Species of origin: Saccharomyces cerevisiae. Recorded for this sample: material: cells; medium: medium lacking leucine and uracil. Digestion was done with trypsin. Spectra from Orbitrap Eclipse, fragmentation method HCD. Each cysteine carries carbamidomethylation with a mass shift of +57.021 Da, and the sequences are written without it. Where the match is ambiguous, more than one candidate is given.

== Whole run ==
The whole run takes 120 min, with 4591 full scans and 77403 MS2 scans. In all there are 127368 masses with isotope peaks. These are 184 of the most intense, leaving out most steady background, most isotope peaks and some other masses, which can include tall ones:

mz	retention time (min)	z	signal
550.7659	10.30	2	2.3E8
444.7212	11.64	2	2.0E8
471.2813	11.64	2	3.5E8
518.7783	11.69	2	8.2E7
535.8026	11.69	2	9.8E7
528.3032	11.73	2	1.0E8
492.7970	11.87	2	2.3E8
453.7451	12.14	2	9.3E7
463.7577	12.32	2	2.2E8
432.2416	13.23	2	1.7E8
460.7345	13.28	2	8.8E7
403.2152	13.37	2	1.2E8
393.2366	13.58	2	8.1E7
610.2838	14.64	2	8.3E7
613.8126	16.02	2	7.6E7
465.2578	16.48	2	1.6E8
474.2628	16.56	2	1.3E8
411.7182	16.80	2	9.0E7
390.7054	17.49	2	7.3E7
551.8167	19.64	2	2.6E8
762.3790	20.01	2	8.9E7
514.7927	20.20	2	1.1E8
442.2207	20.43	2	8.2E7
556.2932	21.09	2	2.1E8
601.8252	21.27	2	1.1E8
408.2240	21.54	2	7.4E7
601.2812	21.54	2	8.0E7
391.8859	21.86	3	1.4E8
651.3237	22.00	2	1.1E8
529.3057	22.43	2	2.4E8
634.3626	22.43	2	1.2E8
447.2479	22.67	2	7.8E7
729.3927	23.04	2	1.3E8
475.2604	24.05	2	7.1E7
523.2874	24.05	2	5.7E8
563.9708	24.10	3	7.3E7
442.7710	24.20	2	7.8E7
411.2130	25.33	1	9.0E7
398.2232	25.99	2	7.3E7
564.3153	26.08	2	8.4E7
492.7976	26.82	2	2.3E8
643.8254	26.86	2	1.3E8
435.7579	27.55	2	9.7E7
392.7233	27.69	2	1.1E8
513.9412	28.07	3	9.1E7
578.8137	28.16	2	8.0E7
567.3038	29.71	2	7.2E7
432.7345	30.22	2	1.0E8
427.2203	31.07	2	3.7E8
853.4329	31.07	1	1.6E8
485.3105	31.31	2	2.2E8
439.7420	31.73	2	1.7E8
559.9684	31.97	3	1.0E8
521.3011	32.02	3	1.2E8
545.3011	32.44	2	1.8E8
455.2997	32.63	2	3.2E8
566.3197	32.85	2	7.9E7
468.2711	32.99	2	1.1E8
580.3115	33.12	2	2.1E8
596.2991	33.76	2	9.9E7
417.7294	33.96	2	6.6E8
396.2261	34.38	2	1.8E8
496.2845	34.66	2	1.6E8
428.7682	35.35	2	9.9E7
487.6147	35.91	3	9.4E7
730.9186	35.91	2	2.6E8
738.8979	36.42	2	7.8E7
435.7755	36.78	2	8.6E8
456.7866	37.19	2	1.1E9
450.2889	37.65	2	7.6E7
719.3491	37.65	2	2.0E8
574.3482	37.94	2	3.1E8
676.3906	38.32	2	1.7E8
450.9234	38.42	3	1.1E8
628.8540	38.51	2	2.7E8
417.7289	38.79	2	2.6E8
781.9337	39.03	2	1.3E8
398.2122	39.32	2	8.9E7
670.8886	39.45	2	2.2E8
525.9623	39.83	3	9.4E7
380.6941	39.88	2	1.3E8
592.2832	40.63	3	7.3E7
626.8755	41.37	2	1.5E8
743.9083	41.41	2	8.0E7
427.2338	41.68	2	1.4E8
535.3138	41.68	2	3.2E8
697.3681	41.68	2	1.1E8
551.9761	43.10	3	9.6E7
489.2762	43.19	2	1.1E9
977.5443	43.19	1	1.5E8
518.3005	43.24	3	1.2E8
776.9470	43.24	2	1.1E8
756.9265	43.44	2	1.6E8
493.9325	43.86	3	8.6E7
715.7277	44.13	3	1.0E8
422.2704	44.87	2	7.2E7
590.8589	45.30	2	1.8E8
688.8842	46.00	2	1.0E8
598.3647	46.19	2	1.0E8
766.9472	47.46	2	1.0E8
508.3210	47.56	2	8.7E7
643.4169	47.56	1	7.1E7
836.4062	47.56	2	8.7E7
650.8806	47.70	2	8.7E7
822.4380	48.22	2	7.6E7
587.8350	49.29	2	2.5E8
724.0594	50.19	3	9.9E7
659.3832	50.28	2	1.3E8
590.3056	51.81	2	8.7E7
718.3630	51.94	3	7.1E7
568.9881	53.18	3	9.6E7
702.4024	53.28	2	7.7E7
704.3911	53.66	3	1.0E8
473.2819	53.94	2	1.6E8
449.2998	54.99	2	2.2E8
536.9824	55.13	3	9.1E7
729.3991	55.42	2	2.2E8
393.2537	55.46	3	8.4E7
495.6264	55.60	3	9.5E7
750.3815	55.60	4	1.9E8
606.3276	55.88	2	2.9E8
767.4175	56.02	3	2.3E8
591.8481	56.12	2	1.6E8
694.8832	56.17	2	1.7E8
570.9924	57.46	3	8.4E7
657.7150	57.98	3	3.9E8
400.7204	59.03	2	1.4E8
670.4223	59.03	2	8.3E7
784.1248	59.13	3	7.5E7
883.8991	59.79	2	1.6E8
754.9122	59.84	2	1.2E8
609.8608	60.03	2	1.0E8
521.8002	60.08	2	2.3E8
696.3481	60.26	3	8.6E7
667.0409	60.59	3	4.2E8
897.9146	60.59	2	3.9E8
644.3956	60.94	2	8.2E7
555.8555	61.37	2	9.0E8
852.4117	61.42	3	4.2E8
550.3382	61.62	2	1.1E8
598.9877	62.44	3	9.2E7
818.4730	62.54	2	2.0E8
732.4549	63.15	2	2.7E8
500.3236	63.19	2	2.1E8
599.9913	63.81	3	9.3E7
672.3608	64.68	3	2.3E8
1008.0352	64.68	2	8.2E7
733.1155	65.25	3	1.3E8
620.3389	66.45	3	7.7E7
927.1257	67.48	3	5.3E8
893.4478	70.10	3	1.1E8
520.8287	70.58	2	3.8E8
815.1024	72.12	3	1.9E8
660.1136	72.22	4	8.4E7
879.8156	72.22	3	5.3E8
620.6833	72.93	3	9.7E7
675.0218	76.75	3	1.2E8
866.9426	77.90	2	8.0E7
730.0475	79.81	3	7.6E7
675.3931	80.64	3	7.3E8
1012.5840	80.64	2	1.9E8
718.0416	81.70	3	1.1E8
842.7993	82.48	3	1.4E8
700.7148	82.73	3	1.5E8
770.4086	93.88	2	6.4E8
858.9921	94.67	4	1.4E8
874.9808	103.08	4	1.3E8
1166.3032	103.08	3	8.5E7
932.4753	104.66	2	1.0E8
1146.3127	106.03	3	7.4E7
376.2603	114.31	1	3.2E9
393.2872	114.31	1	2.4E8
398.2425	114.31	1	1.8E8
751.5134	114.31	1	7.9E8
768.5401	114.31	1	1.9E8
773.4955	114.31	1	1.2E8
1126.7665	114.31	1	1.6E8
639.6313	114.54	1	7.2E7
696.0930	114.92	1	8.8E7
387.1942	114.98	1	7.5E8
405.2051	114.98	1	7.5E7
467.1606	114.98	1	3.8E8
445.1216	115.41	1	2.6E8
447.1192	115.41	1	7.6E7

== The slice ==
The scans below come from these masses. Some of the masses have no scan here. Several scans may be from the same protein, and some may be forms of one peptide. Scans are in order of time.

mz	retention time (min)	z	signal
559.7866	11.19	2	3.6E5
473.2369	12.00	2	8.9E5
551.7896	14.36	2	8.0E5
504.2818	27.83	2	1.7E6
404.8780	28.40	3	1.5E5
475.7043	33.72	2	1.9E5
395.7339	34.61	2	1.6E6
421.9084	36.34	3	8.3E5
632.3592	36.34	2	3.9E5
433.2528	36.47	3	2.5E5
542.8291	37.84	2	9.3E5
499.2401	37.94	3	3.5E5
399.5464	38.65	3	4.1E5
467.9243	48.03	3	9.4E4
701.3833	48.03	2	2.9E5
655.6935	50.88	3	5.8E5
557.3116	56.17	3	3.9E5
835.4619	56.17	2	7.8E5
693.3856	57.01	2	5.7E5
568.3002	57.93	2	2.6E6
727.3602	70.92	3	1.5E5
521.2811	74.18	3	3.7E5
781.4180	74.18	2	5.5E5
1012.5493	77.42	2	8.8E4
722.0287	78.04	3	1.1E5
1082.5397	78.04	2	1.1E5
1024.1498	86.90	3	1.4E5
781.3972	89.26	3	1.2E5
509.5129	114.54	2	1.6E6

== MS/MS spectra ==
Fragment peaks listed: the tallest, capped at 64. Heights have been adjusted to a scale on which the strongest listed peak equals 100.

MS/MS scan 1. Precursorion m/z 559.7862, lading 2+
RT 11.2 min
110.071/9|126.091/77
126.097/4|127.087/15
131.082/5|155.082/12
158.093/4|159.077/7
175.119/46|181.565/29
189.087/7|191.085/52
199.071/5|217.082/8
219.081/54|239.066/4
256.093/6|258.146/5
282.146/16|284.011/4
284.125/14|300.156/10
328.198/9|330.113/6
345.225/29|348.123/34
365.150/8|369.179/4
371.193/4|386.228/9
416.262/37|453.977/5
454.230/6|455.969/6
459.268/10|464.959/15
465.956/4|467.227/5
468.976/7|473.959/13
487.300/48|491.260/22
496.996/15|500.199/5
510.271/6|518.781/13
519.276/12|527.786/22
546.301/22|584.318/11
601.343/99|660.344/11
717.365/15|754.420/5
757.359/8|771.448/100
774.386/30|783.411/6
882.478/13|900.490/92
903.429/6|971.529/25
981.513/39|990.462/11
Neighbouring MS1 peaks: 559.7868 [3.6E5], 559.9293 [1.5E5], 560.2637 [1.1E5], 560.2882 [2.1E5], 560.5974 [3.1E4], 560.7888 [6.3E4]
Candidate sequences:
1) M(ox)AEK(ac)NAAK(ac)R | 90%
Source protein: Nucleolar protein 4 (NOP4, P37838)
Annotated peaks:
771.45,y6
601.34,y5
900.49,y7
126.09,imm K(ac)-17
219.08,b2
191.09,a2
487.30,y4
175.12,y1
416.26,y3
348.12,b3
345.23,y2
971.53,y8
527.79,precursor-64^2
282.15,int(EK(ac)-18)
284.13,b3-64
882.48,y7-18
155.08,b2-64
584.32,y5-17
300.16,int(EK(ac))
386.23,y6^2
328.20,y2-17
454.23,b4-64
330.11,b3-18
754.42,y6-17
158.09,y1-17
371.19,int(AEK(ac))

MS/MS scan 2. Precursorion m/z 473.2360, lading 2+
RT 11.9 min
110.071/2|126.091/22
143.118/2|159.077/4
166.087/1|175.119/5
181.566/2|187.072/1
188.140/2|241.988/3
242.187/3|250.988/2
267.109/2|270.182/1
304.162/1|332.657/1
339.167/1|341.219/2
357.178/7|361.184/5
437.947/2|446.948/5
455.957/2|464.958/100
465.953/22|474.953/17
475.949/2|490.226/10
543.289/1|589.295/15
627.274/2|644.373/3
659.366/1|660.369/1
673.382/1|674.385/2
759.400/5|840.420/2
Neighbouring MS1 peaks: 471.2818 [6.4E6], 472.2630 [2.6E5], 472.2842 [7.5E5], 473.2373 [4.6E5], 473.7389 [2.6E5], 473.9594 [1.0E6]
Candidate sequences:
1) DAK(ac)VEGER | 99%
Source protein: Orotidine 5'-phosphate decarboxylase (URA3, P03962)
Annotated peaks:
126.09,imm K(ac)-17
589.30,y5
490.23,y4
357.18,b3
175.12,y1
759.40,y6
361.18,y3
159.08,a2
143.12,imm K(ac)
341.22,int(AK(ac)V)
187.07,b2
339.17,b3-18
304.16,y2

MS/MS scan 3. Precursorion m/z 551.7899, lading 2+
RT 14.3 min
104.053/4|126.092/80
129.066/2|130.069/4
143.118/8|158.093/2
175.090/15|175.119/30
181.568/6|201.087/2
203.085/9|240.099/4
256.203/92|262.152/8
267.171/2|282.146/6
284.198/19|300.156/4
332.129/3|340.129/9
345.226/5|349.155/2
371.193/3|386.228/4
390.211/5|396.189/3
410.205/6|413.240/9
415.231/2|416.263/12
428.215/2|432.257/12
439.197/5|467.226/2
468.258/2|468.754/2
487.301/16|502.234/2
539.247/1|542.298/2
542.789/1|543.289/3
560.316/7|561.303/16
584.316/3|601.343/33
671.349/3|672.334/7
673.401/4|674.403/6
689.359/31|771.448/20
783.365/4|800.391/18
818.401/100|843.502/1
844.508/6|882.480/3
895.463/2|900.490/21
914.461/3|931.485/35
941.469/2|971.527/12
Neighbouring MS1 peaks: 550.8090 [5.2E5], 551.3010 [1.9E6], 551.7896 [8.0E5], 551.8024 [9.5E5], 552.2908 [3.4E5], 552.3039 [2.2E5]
Compared with scan 1, the neutral mass is about 15.99 Da lighter. Shared peaks include scan 1's y2, y3, y4, y5, y6, y6^2, y7 and y8. Moved by the same mass: scan 1's b2 to 203.09, b3 to 332.13.
Candidate sequences:
1) MAEK(ac)NAAK(ac)R | 90%
Source protein: Nucleolar protein 4 (NOP4, P37838)
Annotated peaks:
126.09,imm K(ac)-17
601.34,y5
175.12,y1
900.49,y7
771.45,y6
487.30,y4
175.09,a2
416.26,y3
971.53,y8
203.09,b2
143.12,imm K(ac)
345.23,y2
386.23,y6^2
104.05,imm M
584.32,y5-17
882.48,y7-18
332.13,b3
371.19,int(AEK(ac))
158.09,y1-17
502.23,b4
542.79,precursor-18^2

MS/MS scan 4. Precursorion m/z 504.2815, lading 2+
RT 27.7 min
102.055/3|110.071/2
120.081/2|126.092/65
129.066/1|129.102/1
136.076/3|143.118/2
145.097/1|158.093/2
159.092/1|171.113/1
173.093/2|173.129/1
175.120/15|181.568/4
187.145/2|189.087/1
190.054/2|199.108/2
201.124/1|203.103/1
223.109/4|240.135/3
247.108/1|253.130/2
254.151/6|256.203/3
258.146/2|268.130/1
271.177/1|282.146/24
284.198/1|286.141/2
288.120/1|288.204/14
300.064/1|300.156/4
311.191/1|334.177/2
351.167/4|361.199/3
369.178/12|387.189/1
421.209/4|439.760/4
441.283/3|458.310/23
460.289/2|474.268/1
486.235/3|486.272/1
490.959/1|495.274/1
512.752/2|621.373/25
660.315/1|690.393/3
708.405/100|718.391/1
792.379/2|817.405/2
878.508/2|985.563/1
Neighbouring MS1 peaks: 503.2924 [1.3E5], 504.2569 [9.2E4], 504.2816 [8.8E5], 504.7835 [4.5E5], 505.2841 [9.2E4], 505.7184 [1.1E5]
Candidate sequences:
1) EK(ac)SYK(ac)LR | 90%
Source protein: Nucleolar protein 4 (NOP4, P37838)
Annotated peaks:
708.41,y5
126.09,imm K(ac)-17
621.37,y4
282.15,b2-18
458.31,y3
175.12,y1
288.20,y2
369.18,b3-18
300.16,b2
421.21,int(K(ac)SY)
439.76,y6^2
690.39,y5-18
256.20,int(K(ac)L-28)
102.06,a1
136.08,imm Y
441.28,y3-17
240.14,int(K(ac)S-18)
878.51,y6
258.15,int(K(ac)S)
143.12,imm K(ac)
158.09,y1-17
334.18,int(YK(ac))
387.19,b3
284.20,int(K(ac)L)
495.27,precursor-18^2
271.18,y2-17
311.19,y4^2

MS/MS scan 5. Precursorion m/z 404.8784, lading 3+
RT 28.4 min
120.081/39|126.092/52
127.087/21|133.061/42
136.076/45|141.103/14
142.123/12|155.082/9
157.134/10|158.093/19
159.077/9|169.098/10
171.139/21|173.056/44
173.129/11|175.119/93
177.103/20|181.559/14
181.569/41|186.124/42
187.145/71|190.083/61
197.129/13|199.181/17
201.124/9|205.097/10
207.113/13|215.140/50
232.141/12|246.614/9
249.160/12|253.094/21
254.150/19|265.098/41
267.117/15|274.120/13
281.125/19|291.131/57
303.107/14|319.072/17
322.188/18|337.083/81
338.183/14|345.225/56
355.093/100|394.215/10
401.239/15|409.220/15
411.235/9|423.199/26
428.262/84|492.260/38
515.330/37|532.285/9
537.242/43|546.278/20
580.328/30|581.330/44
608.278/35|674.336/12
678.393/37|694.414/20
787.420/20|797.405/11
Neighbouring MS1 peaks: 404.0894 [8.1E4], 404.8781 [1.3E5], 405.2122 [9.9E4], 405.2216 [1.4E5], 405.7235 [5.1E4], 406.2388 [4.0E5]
Candidate sequences:
1) DHK(ac)NALM(ox)GLR | 99%
Source protein: Nucleolar protein 4 (NOP4, P37838)
Annotated peaks:
175.12,y1
428.26,y4-64
345.23,y3
126.09,imm K(ac)-17
537.24,b4
492.26,y4
608.28,b5
423.20,b3
253.09,b2
158.09,y1-17
Probably co-isolated: NVNVLQHAYR, charge 3, m/z 405.22; its peaks: y2 338.18, y3 409.22, y4 546.28, y5 674.34, y6 787.42

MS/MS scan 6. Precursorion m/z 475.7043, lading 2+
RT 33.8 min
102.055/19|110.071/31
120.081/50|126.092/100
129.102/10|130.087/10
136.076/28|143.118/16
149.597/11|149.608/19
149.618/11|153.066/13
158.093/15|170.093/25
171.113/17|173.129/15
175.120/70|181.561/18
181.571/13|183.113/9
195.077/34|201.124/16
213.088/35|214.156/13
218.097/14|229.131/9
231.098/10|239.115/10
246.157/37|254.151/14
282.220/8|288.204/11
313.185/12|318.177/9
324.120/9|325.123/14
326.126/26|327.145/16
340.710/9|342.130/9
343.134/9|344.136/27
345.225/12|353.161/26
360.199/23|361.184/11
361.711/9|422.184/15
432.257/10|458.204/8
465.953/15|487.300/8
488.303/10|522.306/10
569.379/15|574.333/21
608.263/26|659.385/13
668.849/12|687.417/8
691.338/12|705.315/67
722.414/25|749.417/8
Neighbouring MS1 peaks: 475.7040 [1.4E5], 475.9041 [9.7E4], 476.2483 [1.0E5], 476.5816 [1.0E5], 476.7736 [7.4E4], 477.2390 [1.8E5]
Candidate sequences:
1) NMPWSCR | 60%
2) something unlisted | 40%
Source protein: Nucleolar protein 4 (NOP4, P37838), if the peptide is right
Annotated peaks:
175.12,y1
705.32,y5
608.26,y4
353.16,y5^2
422.18,y3
158.09,y1-17
218.10,a2

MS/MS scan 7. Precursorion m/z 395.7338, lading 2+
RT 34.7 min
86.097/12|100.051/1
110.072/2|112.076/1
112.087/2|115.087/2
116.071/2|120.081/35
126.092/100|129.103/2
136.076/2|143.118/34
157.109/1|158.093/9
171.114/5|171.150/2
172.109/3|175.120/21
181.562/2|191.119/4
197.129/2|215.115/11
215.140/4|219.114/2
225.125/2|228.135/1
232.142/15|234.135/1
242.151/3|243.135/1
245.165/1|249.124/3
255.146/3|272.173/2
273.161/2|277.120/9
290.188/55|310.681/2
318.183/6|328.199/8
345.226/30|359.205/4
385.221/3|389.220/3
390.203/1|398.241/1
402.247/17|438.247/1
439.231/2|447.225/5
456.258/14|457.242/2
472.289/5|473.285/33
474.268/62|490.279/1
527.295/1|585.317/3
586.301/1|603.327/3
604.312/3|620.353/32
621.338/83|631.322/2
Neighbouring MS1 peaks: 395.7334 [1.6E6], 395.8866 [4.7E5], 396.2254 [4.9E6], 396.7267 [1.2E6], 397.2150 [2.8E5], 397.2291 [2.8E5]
Candidate sequences:
1) GLFAK(ac)GR | 99%
Source protein: Orotidine 5'-phosphate decarboxylase (URA3, P03962)
Annotated peaks:
126.09,imm K(ac)-17
290.19,a3
120.08,imm F
143.12,a2
473.29,y4
620.35,y5
175.12,y1
402.25,y3
232.14,y2
456.26,y4-17
86.10,imm L/I
215.12,y2-17
158.09,y1-17
318.18,b3
171.11,b2
191.12,int(FA-28)
385.22,y3-17
603.33,y5-17
389.22,b4
242.15,int(AK(ac))
112.09,imm R-17
310.68,y5^2
219.11,int(FA)
228.14,int(K(ac)G)
157.11,y1-18

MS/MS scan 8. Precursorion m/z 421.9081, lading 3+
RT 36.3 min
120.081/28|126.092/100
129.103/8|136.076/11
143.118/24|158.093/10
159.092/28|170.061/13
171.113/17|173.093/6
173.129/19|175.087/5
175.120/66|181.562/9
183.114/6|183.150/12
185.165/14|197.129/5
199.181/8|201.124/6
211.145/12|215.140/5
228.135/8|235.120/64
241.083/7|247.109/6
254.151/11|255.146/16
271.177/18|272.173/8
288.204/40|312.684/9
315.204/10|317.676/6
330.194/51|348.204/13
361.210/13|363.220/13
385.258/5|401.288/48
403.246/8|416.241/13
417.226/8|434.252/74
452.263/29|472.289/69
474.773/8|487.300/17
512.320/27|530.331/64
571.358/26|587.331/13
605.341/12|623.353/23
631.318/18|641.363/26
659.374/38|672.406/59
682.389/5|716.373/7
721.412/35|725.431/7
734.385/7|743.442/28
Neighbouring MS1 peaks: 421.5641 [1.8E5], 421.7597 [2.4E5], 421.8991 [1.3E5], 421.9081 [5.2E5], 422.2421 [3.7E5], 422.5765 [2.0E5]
Candidate sequences:
1) HPLSK(ac)EEIIR | 99%
Source protein: Nucleolar protein 4 (NOP4, P37838)
Annotated peaks:
126.09,imm K(ac)-17
175.12,y1
530.33,y4
235.12,b2
330.19,y5^2
401.29,y3
288.20,y2
659.37,y5
512.32,y4-18
641.36,y5-18
143.12,imm K(ac)
271.18,y2-17
348.20,b3
587.33,b5-18
605.34,b5
158.09,y1-17
417.23,b4-18
716.37,b6-18
734.39,b6

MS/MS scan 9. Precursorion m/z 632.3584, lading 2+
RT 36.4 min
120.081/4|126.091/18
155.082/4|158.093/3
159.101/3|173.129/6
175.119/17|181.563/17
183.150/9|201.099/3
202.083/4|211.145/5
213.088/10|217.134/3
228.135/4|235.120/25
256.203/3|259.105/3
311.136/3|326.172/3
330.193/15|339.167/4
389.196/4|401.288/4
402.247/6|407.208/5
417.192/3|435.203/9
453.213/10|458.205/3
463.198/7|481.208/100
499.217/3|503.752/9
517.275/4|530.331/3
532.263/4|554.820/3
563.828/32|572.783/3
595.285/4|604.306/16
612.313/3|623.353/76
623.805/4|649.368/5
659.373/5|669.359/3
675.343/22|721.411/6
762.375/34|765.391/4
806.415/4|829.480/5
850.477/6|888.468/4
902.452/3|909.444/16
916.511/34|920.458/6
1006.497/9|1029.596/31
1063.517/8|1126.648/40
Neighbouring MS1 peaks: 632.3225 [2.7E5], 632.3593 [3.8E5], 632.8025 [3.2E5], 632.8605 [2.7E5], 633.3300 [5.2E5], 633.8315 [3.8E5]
Same neutral mass as scan 8, at another charge and at about the same time. Shared peaks include scan 8's b2, y1, y3, y4, y5 and y5^2.
Candidate sequences:
1) HPLSK(ac)EEIIR | 99%
Source protein: Nucleolar protein 4 (NOP4, P37838)
Annotated peaks:
623.35,precursor-18^2
1126.65,y9
916.51,y7
563.83,y9^2
1029.60,y8
235.12,b2
126.09,imm K(ac)-17
175.12,y1
330.19,y5^2
183.15,int(PL-28)
829.48,y6
659.37,y5
211.15,int(PL)
401.29,y3
158.09,y1-17
530.33,y4
554.82,y9-18^2
Probably co-isolated: SNGPFSASDLNR, charge 2, m/z 632.80; its peaks: b2 202.08, b3 259.11, y3 402.25, y4 517.28, y5 604.31, y6 675.34, y7 762.38, y8 909.44, y9 1006.50, y10 1063.52

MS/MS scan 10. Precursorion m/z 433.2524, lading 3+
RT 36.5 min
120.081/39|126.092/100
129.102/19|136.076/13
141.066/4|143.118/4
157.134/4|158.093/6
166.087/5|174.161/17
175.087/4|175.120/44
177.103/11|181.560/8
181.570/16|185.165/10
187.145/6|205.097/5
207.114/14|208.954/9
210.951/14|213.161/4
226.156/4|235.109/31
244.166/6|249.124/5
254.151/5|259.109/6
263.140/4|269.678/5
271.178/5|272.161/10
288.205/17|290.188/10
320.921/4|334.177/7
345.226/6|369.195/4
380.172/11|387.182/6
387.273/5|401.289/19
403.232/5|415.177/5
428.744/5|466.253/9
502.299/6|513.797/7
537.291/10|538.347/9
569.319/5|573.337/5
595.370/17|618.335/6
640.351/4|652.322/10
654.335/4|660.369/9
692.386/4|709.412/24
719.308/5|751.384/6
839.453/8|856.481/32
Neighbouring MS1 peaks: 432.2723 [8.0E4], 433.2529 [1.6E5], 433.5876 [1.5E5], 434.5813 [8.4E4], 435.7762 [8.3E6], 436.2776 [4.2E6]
Candidate sequences:
1) K(ac)TK(ac)FNGHILR | 85%
2) something unlisted | 15%
Source protein: Nucleolar protein 4 (NOP4, P37838)
Annotated peaks:
126.09,imm K(ac)-17
175.12,y1
120.08,imm F
856.48,y7
709.41,y6
401.29,y3
595.37,y5
288.21,y2
272.16,b2
538.35,y4
839.45,y7-17
513.80,y8^2
158.09,y1-17
244.17,a2
269.68,y4^2
271.18,y2-17
428.74,y7^2
254.15,b2-18
692.39,y6-17
143.12,a1

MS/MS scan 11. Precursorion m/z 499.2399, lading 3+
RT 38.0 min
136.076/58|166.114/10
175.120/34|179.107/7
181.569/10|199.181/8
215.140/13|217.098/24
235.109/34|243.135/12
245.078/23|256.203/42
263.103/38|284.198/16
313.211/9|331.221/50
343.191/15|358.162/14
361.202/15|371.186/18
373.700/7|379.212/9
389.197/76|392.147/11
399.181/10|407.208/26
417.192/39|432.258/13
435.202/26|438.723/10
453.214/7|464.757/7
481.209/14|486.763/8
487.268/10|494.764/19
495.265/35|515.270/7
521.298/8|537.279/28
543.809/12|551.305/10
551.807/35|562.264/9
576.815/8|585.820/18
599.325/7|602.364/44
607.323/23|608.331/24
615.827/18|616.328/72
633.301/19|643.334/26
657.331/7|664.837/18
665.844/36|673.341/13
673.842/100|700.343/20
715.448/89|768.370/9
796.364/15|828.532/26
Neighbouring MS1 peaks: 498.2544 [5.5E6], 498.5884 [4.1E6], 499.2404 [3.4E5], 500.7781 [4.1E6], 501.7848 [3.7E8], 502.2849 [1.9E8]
Candidate sequences:
1) FREEAYYSQFR | 70%
2) something unlisted | 30%
Source protein: tRNA threonylcarbamoyladenosine dehydratase 2 (TCD2, P36101), if the peptide is right
Annotated peaks:
136.08,imm Y
175.12,y1
537.28,y4
700.34,y5
633.30,b5
796.36,b6
768.37,a6
562.26,b4

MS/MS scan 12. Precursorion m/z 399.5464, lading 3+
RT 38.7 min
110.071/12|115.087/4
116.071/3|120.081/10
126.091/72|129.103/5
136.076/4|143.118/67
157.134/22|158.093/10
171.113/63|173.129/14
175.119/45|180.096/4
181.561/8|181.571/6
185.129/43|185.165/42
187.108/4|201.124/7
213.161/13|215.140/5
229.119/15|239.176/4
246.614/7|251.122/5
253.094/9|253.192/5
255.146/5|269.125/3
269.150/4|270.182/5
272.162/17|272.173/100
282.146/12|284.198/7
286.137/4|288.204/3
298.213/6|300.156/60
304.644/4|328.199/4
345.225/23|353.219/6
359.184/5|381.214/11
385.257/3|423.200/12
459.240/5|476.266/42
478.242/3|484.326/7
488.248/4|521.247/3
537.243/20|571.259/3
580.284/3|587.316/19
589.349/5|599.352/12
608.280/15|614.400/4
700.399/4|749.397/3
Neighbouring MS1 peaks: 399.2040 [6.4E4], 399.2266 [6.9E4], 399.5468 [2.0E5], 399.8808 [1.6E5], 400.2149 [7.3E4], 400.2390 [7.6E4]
Relative to scan 5, the neutral mass is about 16.00 Da lighter. The peaks in common include that scan's b2, b3, b4, b5, y1 and y3. Moved by the same mass: that scan's y4 to 476.27.
Candidate sequences:
1) DHK(ac)NALMGLR | 99%
Source protein: Nucleolar protein 4 (NOP4, P37838)
Annotated peaks:
126.09,imm K(ac)-17
143.12,imm K(ac)
175.12,y1
476.27,y4
345.23,y3
537.24,b4
608.28,b5
423.20,b3
110.07,imm H
158.09,y1-17
253.09,b2
459.24,y4-17
589.35,y5
304.64,b5^2
328.20,y3-17
580.28,a5
269.13,b4^2
288.20,y2

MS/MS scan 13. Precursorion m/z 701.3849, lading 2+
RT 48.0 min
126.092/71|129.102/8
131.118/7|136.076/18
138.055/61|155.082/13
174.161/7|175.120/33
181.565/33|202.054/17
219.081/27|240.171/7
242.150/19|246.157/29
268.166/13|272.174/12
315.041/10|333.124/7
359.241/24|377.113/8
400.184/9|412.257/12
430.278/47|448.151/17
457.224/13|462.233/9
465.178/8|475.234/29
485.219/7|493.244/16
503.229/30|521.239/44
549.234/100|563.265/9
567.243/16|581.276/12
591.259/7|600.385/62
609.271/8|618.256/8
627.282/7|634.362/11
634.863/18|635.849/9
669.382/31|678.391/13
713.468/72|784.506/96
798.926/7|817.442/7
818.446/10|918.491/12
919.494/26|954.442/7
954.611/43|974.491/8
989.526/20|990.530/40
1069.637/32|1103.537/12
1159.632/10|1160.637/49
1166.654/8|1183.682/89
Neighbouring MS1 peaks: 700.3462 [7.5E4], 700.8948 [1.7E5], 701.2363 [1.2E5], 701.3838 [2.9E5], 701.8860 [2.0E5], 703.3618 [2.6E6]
Candidate sequences:
1) AM(ox)NDK(ac)ALK(ac)ALAR | 90%
Source protein: Nucleolar protein 4 (NOP4, P37838)
Annotated peaks:
784.51,y7
1183.68,y10
713.47,y6
126.09,imm K(ac)-17
600.39,y5
430.28,y4
954.61,y8
175.12,y1
1069.64,y9
669.38,precursor-64^2
246.16,y2
219.08,b2
359.24,y3
448.15,b4
155.08,b2-64
400.18,int(NDK(ac))
1166.65,y10-17
618.26,b5
377.11,int(M(ox)ND)
333.12,b3

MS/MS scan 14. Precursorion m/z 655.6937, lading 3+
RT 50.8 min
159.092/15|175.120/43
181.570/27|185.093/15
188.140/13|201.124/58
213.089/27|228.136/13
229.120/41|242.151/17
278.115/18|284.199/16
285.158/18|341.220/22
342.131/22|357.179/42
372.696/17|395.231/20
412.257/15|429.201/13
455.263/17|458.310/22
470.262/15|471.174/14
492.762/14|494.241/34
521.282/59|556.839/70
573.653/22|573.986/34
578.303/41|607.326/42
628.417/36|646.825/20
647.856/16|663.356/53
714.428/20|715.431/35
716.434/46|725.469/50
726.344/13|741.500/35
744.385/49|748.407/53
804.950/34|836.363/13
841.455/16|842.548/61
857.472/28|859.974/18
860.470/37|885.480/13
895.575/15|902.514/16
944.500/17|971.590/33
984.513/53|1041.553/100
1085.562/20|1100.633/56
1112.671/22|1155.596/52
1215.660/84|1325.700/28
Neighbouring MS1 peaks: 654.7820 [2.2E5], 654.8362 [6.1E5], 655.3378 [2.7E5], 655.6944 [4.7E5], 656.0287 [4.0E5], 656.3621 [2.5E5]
Candidate sequences:
1) VEQLK(ac)K(ac)NPSLHLSMTR | 90%
Source protein: Nucleolar protein 4 (NOP4, P37838)
Annotated peaks:
1041.55,y9
521.28,y9^2
201.12,a2
663.36,y11^2
748.41,y12^2
1155.60,y10
744.39,y6
175.12,y1
357.18,b3
607.33,y5
229.12,b2
578.30,y10^2
860.47,y14-17^2
494.24,y4
804.95,y13^2
857.47,y7
1325.70,y11
341.22,int(K(ac)K(ac))
285.16,int(K(ac)N)
859.97,y14-18^2
242.15,int(QL)
944.50,y8
372.70,y6^2
455.26,int(K(ac)K(ac)N)
284.20,int(LK(ac))
185.09,int(PS)
412.26,int(QLK(ac))
470.26,b4

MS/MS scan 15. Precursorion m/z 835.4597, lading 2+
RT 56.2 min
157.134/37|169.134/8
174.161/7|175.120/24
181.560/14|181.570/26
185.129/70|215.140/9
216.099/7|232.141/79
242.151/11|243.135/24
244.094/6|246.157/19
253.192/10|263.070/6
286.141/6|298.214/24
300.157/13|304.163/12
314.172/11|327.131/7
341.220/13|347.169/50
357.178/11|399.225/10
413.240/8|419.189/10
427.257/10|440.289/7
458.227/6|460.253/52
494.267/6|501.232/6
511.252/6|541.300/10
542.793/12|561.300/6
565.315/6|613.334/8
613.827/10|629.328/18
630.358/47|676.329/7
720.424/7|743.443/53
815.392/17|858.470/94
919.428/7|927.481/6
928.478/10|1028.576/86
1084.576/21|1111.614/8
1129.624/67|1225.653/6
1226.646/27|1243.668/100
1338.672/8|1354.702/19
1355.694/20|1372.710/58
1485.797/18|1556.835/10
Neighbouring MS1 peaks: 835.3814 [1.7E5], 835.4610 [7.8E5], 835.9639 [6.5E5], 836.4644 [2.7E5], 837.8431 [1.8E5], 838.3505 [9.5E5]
Candidate sequences:
1) IALENTK(ac)DLK(ac)IDGR | 90%
Source protein: Nucleolar protein 4 (NOP4, P37838)
Annotated peaks:
1243.67,y10
858.47,y7
1028.58,y8
232.14,y2
185.13,b2
1129.62,y9
1372.71,y11
743.44,y6
460.25,y4
347.17,y3
630.36,y5
157.13,a2
1226.65,y10-17
175.12,y1
298.21,b3
243.14,int(LE)
1355.69,y11-17
1354.70,y11-18
1485.80,y12
314.17,int(ALE)
357.18,int(LEN)
399.23,int(K(ac)DL)
541.30,b5
1556.84,y13
613.83,y10-17^2
427.26,b4
215.14,int(LE-28)
1111.61,y9-18
613.33,y5-17
216.10,int(NT)
1225.65,y10-18
927.48,b8
244.09,int(EN)
565.32,y9^2
458.23,int(LENT)
286.14,int(K(ac)D)
501.23,int(NTK(ac)D)

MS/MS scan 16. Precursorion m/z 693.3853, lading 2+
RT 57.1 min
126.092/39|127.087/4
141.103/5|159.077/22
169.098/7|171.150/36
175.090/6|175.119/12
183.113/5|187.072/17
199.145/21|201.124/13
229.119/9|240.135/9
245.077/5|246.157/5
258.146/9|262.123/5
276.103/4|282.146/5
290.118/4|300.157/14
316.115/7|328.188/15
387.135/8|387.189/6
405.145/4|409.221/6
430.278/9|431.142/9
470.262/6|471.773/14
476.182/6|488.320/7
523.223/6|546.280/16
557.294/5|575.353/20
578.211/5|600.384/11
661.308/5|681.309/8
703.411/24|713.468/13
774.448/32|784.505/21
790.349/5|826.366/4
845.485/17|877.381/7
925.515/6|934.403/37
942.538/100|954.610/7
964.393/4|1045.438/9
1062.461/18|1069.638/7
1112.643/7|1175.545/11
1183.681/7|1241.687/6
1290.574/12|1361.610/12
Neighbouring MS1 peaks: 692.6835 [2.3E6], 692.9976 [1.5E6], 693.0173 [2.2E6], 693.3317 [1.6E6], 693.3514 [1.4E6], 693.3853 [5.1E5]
Candidate sequences:
1) AMNDK(ac)ALK(ac)ALAR | 40%
2) something unlisted | 60%
Source protein: Nucleolar protein 4 (NOP4, P37838), if the peptide is right
Annotated peaks:
126.09,imm K(ac)-17
784.51,y7
713.47,y6
175.12,y1
600.38,y5
430.28,y4
1069.64,y9
1183.68,y10
954.61,y8
175.09,a2
246.16,y2

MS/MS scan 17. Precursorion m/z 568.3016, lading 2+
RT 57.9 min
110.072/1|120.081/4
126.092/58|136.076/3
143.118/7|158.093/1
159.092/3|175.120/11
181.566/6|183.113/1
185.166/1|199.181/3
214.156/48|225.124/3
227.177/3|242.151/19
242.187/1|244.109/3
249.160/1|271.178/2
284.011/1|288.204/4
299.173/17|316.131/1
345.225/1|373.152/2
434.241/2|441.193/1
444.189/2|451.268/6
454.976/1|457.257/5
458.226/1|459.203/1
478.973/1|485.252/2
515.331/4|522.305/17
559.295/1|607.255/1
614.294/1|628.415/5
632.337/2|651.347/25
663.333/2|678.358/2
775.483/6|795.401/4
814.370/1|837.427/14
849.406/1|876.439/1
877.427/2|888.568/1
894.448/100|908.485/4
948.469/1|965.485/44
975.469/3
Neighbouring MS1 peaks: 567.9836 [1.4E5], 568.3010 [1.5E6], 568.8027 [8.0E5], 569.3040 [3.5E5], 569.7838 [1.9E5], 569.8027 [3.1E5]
Candidate sequences:
1) K(ac)AGWEAYLR | 99%
Source protein: Orotidine 5'-phosphate decarboxylase (URA3, P03962)
Annotated peaks:
894.45,y7
126.09,imm K(ac)-17
214.16,a2
965.49,y8
651.35,y5
242.15,b2
522.31,y4
299.17,b3
837.43,y6
175.12,y1
143.12,a1
451.27,y3
457.26,a4
288.20,y2
225.12,b2-17
159.09,imm W
244.11,int(GW)
136.08,imm Y
877.43,y7-17
373.15,int(GWE)
444.19,int(AGWE)
271.18,a3
434.24,y3-17
485.25,b4
614.29,b5
559.30,precursor-18^2
948.47,y8-17
316.13,int(WE)
158.09,y1-17
876.44,y7-18

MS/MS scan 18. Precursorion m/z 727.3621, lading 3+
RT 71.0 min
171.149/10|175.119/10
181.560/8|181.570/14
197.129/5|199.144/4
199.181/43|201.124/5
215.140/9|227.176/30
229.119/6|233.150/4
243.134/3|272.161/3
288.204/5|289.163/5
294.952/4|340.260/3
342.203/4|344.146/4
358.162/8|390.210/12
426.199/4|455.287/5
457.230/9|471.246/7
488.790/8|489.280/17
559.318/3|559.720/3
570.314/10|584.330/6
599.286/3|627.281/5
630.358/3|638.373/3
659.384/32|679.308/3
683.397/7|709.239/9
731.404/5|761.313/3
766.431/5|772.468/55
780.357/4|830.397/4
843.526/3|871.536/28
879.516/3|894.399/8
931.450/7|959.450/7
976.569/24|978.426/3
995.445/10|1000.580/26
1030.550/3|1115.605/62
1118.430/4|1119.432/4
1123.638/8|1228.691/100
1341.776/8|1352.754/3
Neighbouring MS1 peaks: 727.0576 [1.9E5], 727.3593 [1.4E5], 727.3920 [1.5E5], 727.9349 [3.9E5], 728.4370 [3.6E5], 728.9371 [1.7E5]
Candidate sequences:
1) VVEGSK(ac)MADLLTNTDM(ox)EIR | 85%
2) something unlisted | 15%
Source protein: Nucleolar protein 4 (NOP4, P37838)
Annotated peaks:
995.45,y8
175.12,y1
171.15,a2
894.40,y7
931.45,a9
959.45,b9
288.20,y2
830.40,y7-64
780.36,y6
199.14,b2
679.31,y5
978.43,y8-17

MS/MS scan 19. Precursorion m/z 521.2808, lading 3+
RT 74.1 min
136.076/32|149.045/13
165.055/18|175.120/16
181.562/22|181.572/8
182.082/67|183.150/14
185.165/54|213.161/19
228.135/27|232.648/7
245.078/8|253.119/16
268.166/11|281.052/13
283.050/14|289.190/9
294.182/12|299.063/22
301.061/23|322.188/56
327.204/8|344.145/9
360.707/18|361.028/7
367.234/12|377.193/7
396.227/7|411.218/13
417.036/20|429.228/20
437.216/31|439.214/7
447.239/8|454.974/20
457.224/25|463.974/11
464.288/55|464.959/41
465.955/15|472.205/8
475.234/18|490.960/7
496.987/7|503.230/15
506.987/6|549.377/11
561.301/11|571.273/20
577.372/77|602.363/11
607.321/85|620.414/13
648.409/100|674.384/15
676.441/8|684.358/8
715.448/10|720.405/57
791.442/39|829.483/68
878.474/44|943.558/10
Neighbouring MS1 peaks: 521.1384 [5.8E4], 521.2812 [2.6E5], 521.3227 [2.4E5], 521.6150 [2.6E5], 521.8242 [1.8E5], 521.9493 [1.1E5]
Candidate sequences:
1) GK(ac)VDELSALK(ac)DFR | 90%
Source protein: tRNA threonylcarbamoyladenosine dehydratase 2 (TCD2, P36101)
Annotated peaks:
607.32,y4
720.41,y5
322.19,y2
878.47,y7
791.44,y6
437.22,y3
228.14,b2
571.27,b5
360.71,y5^2
175.12,y1
344.15,int(VDE)
684.36,b6
327.20,b3
377.19,b7-18^2
396.23,y6^2

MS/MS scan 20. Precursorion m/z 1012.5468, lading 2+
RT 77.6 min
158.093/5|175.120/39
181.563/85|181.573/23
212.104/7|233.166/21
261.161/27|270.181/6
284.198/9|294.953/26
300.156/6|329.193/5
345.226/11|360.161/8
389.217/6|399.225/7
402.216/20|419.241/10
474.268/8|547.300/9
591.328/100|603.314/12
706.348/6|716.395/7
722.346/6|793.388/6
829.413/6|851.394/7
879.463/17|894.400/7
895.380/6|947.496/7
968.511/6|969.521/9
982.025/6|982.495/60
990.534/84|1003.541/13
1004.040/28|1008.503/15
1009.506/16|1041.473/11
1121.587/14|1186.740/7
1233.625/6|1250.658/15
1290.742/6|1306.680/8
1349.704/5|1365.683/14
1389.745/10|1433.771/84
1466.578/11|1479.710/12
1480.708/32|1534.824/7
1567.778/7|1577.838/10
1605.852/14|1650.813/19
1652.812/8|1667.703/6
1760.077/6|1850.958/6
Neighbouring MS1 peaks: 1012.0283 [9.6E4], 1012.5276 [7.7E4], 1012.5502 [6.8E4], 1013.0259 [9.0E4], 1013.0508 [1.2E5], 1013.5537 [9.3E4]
Candidate sequences: unidentified

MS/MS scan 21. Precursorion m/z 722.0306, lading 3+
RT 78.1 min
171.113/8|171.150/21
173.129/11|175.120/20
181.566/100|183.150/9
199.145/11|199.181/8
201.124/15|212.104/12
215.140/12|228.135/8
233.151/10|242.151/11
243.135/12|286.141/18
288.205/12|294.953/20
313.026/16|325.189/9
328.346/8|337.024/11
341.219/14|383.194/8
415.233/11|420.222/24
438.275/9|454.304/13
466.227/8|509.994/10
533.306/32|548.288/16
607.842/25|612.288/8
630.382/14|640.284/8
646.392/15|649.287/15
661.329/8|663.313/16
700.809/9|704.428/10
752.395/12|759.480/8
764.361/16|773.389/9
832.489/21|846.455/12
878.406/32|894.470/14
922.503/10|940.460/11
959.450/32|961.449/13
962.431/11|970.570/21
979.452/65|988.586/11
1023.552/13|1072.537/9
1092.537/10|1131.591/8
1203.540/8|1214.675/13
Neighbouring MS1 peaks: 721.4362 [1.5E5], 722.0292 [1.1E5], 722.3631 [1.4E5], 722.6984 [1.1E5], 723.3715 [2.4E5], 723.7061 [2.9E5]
Relative to scan 18, this peptide measures about 15.99 Da lighter. Shared peaks include scan 18's b2, b9, y1 and y2. Shifted by that mass: scan 18's y5 to 663.31, y6 to 764.36, y7 to 878.41, y8 to 979.45.
Candidate sequences:
1) VVEGSK(ac)MADLLTNTDMEIR | 98%
Source protein: Nucleolar protein 4 (NOP4, P37838)
Annotated peaks:
979.45,y8
959.45,b9
878.41,y7
171.15,a2
175.12,y1
286.14,int(VEG)
548.29,y4
764.36,y6
663.31,y5
961.45,y8-18
288.21,y2
962.43,y8-17
199.15,b2
1092.54,y9
1072.54,b10
773.39,b7

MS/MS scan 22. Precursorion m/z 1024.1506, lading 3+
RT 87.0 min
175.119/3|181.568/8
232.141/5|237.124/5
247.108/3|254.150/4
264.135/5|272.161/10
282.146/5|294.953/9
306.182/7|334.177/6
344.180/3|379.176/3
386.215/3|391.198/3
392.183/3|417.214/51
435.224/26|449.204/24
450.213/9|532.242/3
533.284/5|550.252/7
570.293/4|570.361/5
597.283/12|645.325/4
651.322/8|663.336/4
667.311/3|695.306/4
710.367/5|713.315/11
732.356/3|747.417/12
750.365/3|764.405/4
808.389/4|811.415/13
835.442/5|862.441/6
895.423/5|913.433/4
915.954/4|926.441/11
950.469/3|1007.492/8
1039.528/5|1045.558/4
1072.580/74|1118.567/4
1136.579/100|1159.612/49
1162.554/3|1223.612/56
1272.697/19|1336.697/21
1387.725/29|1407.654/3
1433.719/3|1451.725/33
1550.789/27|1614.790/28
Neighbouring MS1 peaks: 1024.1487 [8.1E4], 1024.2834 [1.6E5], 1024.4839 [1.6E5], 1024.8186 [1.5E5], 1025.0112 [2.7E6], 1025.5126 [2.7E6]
Candidate sequences:
1) DEGYDWLIM(ox)TPGVGLDDK(ac)GDALGQQYR | 85%
2) something unlisted | 15%
Source protein: Orotidine 5'-phosphate decarboxylase (URA3, P03962)
Annotated peaks:
651.32,y5
1007.49,y9
835.44,y7
915.95,y17^2
764.41,y6
175.12,y1
1407.65,y12
950.47,y8

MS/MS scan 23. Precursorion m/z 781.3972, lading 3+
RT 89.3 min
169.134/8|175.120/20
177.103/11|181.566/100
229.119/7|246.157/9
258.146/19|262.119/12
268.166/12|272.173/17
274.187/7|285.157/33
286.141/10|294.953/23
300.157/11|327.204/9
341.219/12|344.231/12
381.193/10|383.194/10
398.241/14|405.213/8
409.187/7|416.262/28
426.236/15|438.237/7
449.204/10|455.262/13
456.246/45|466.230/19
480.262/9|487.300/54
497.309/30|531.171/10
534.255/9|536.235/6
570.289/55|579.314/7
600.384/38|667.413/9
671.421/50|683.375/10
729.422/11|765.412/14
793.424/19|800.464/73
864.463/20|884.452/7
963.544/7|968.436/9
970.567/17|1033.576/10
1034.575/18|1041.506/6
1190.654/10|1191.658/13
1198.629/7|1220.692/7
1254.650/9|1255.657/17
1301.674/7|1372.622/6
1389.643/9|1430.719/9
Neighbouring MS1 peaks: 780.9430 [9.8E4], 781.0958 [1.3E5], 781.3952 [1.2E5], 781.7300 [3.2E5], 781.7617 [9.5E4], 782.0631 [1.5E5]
Candidate sequences:
1) GFGFVSFAVEDDTK(ac)EALAK(ac)AR | 90%
Source protein: Nucleolar protein 4 (NOP4, P37838)
Annotated peaks:
800.46,y7
487.30,y4
671.42,y6
600.38,y5
416.26,y3
175.12,y1
970.57,y8
262.12,b3
177.10,a2
300.16,int(AVE)
381.19,a4
246.16,y2
1430.72,y12
405.21,int(VSFA)
1301.67,y11
409.19,b4
1041.51,b10

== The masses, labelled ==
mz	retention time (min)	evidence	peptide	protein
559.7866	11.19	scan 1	M(ox)AEK(ac)NAAK(ac)R	NOP4
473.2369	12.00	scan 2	DAK(ac)VEGER	URA3
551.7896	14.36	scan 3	MAEK(ac)NAAK(ac)R	NOP4
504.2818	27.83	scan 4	EK(ac)SYK(ac)LR	NOP4
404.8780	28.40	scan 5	DHK(ac)NALM(ox)GLR	NOP4
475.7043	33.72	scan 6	NMPWSCR (uncertain)	NOP4, if the peptide is right
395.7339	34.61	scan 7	GLFAK(ac)GR	URA3
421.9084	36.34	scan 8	HPLSK(ac)EEIIR	NOP4
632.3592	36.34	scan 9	HPLSK(ac)EEIIR	NOP4
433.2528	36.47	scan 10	K(ac)TK(ac)FNGHILR	NOP4
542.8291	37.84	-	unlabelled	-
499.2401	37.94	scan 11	FREEAYYSQFR (uncertain)	TCD2, if the peptide is right
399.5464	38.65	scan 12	DHK(ac)NALMGLR	NOP4
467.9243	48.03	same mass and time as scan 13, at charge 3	AM(ox)NDK(ac)ALK(ac)ALAR	NOP4
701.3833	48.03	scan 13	AM(ox)NDK(ac)ALK(ac)ALAR	NOP4
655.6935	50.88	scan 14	VEQLK(ac)K(ac)NPSLHLSMTR	NOP4
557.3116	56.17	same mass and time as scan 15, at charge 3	IALENTK(ac)DLK(ac)IDGR	NOP4
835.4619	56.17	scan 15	IALENTK(ac)DLK(ac)IDGR	NOP4
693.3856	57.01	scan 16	AMNDK(ac)ALK(ac)ALAR (only a guess)	NOP4, if the peptide is right
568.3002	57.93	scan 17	K(ac)AGWEAYLR	URA3
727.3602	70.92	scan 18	VVEGSK(ac)MADLLTNTDM(ox)EIR	NOP4
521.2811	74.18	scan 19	GK(ac)VDELSALK(ac)DFR	TCD2
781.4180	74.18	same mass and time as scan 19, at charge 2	GK(ac)VDELSALK(ac)DFR	TCD2
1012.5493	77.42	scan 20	unlabelled	-
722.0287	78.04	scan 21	VVEGSK(ac)MADLLTNTDMEIR	NOP4
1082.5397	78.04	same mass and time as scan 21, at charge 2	VVEGSK(ac)MADLLTNTDMEIR	NOP4
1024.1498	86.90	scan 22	DEGYDWLIM(ox)TPGVGLDDK(ac)GDALGQQYR	URA3
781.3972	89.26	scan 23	GFGFVSFAVEDDTK(ac)EALAK(ac)AR	NOP4
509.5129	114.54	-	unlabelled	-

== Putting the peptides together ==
- Scans 1, 3, 4, 5, 8, 9, 10, 12, 13, 14, 15, 18, 21 and 23: 10 peptides of Nucleolar protein 4 (NOP4, P37838). These scans cover residues 67-97, 203-216, 390-398, 422-463, 472-483, 499-508 and 562-571 of its 685 residues. Scans 6 and 16 may belong here too.
- Scans 2, 7, 17 and 22: 4 peptides of Orotidine 5'-phosphate decarboxylase (URA3, P03962). These scans cover residues 192-218, 236-250 and 253-261 of its 267 residues.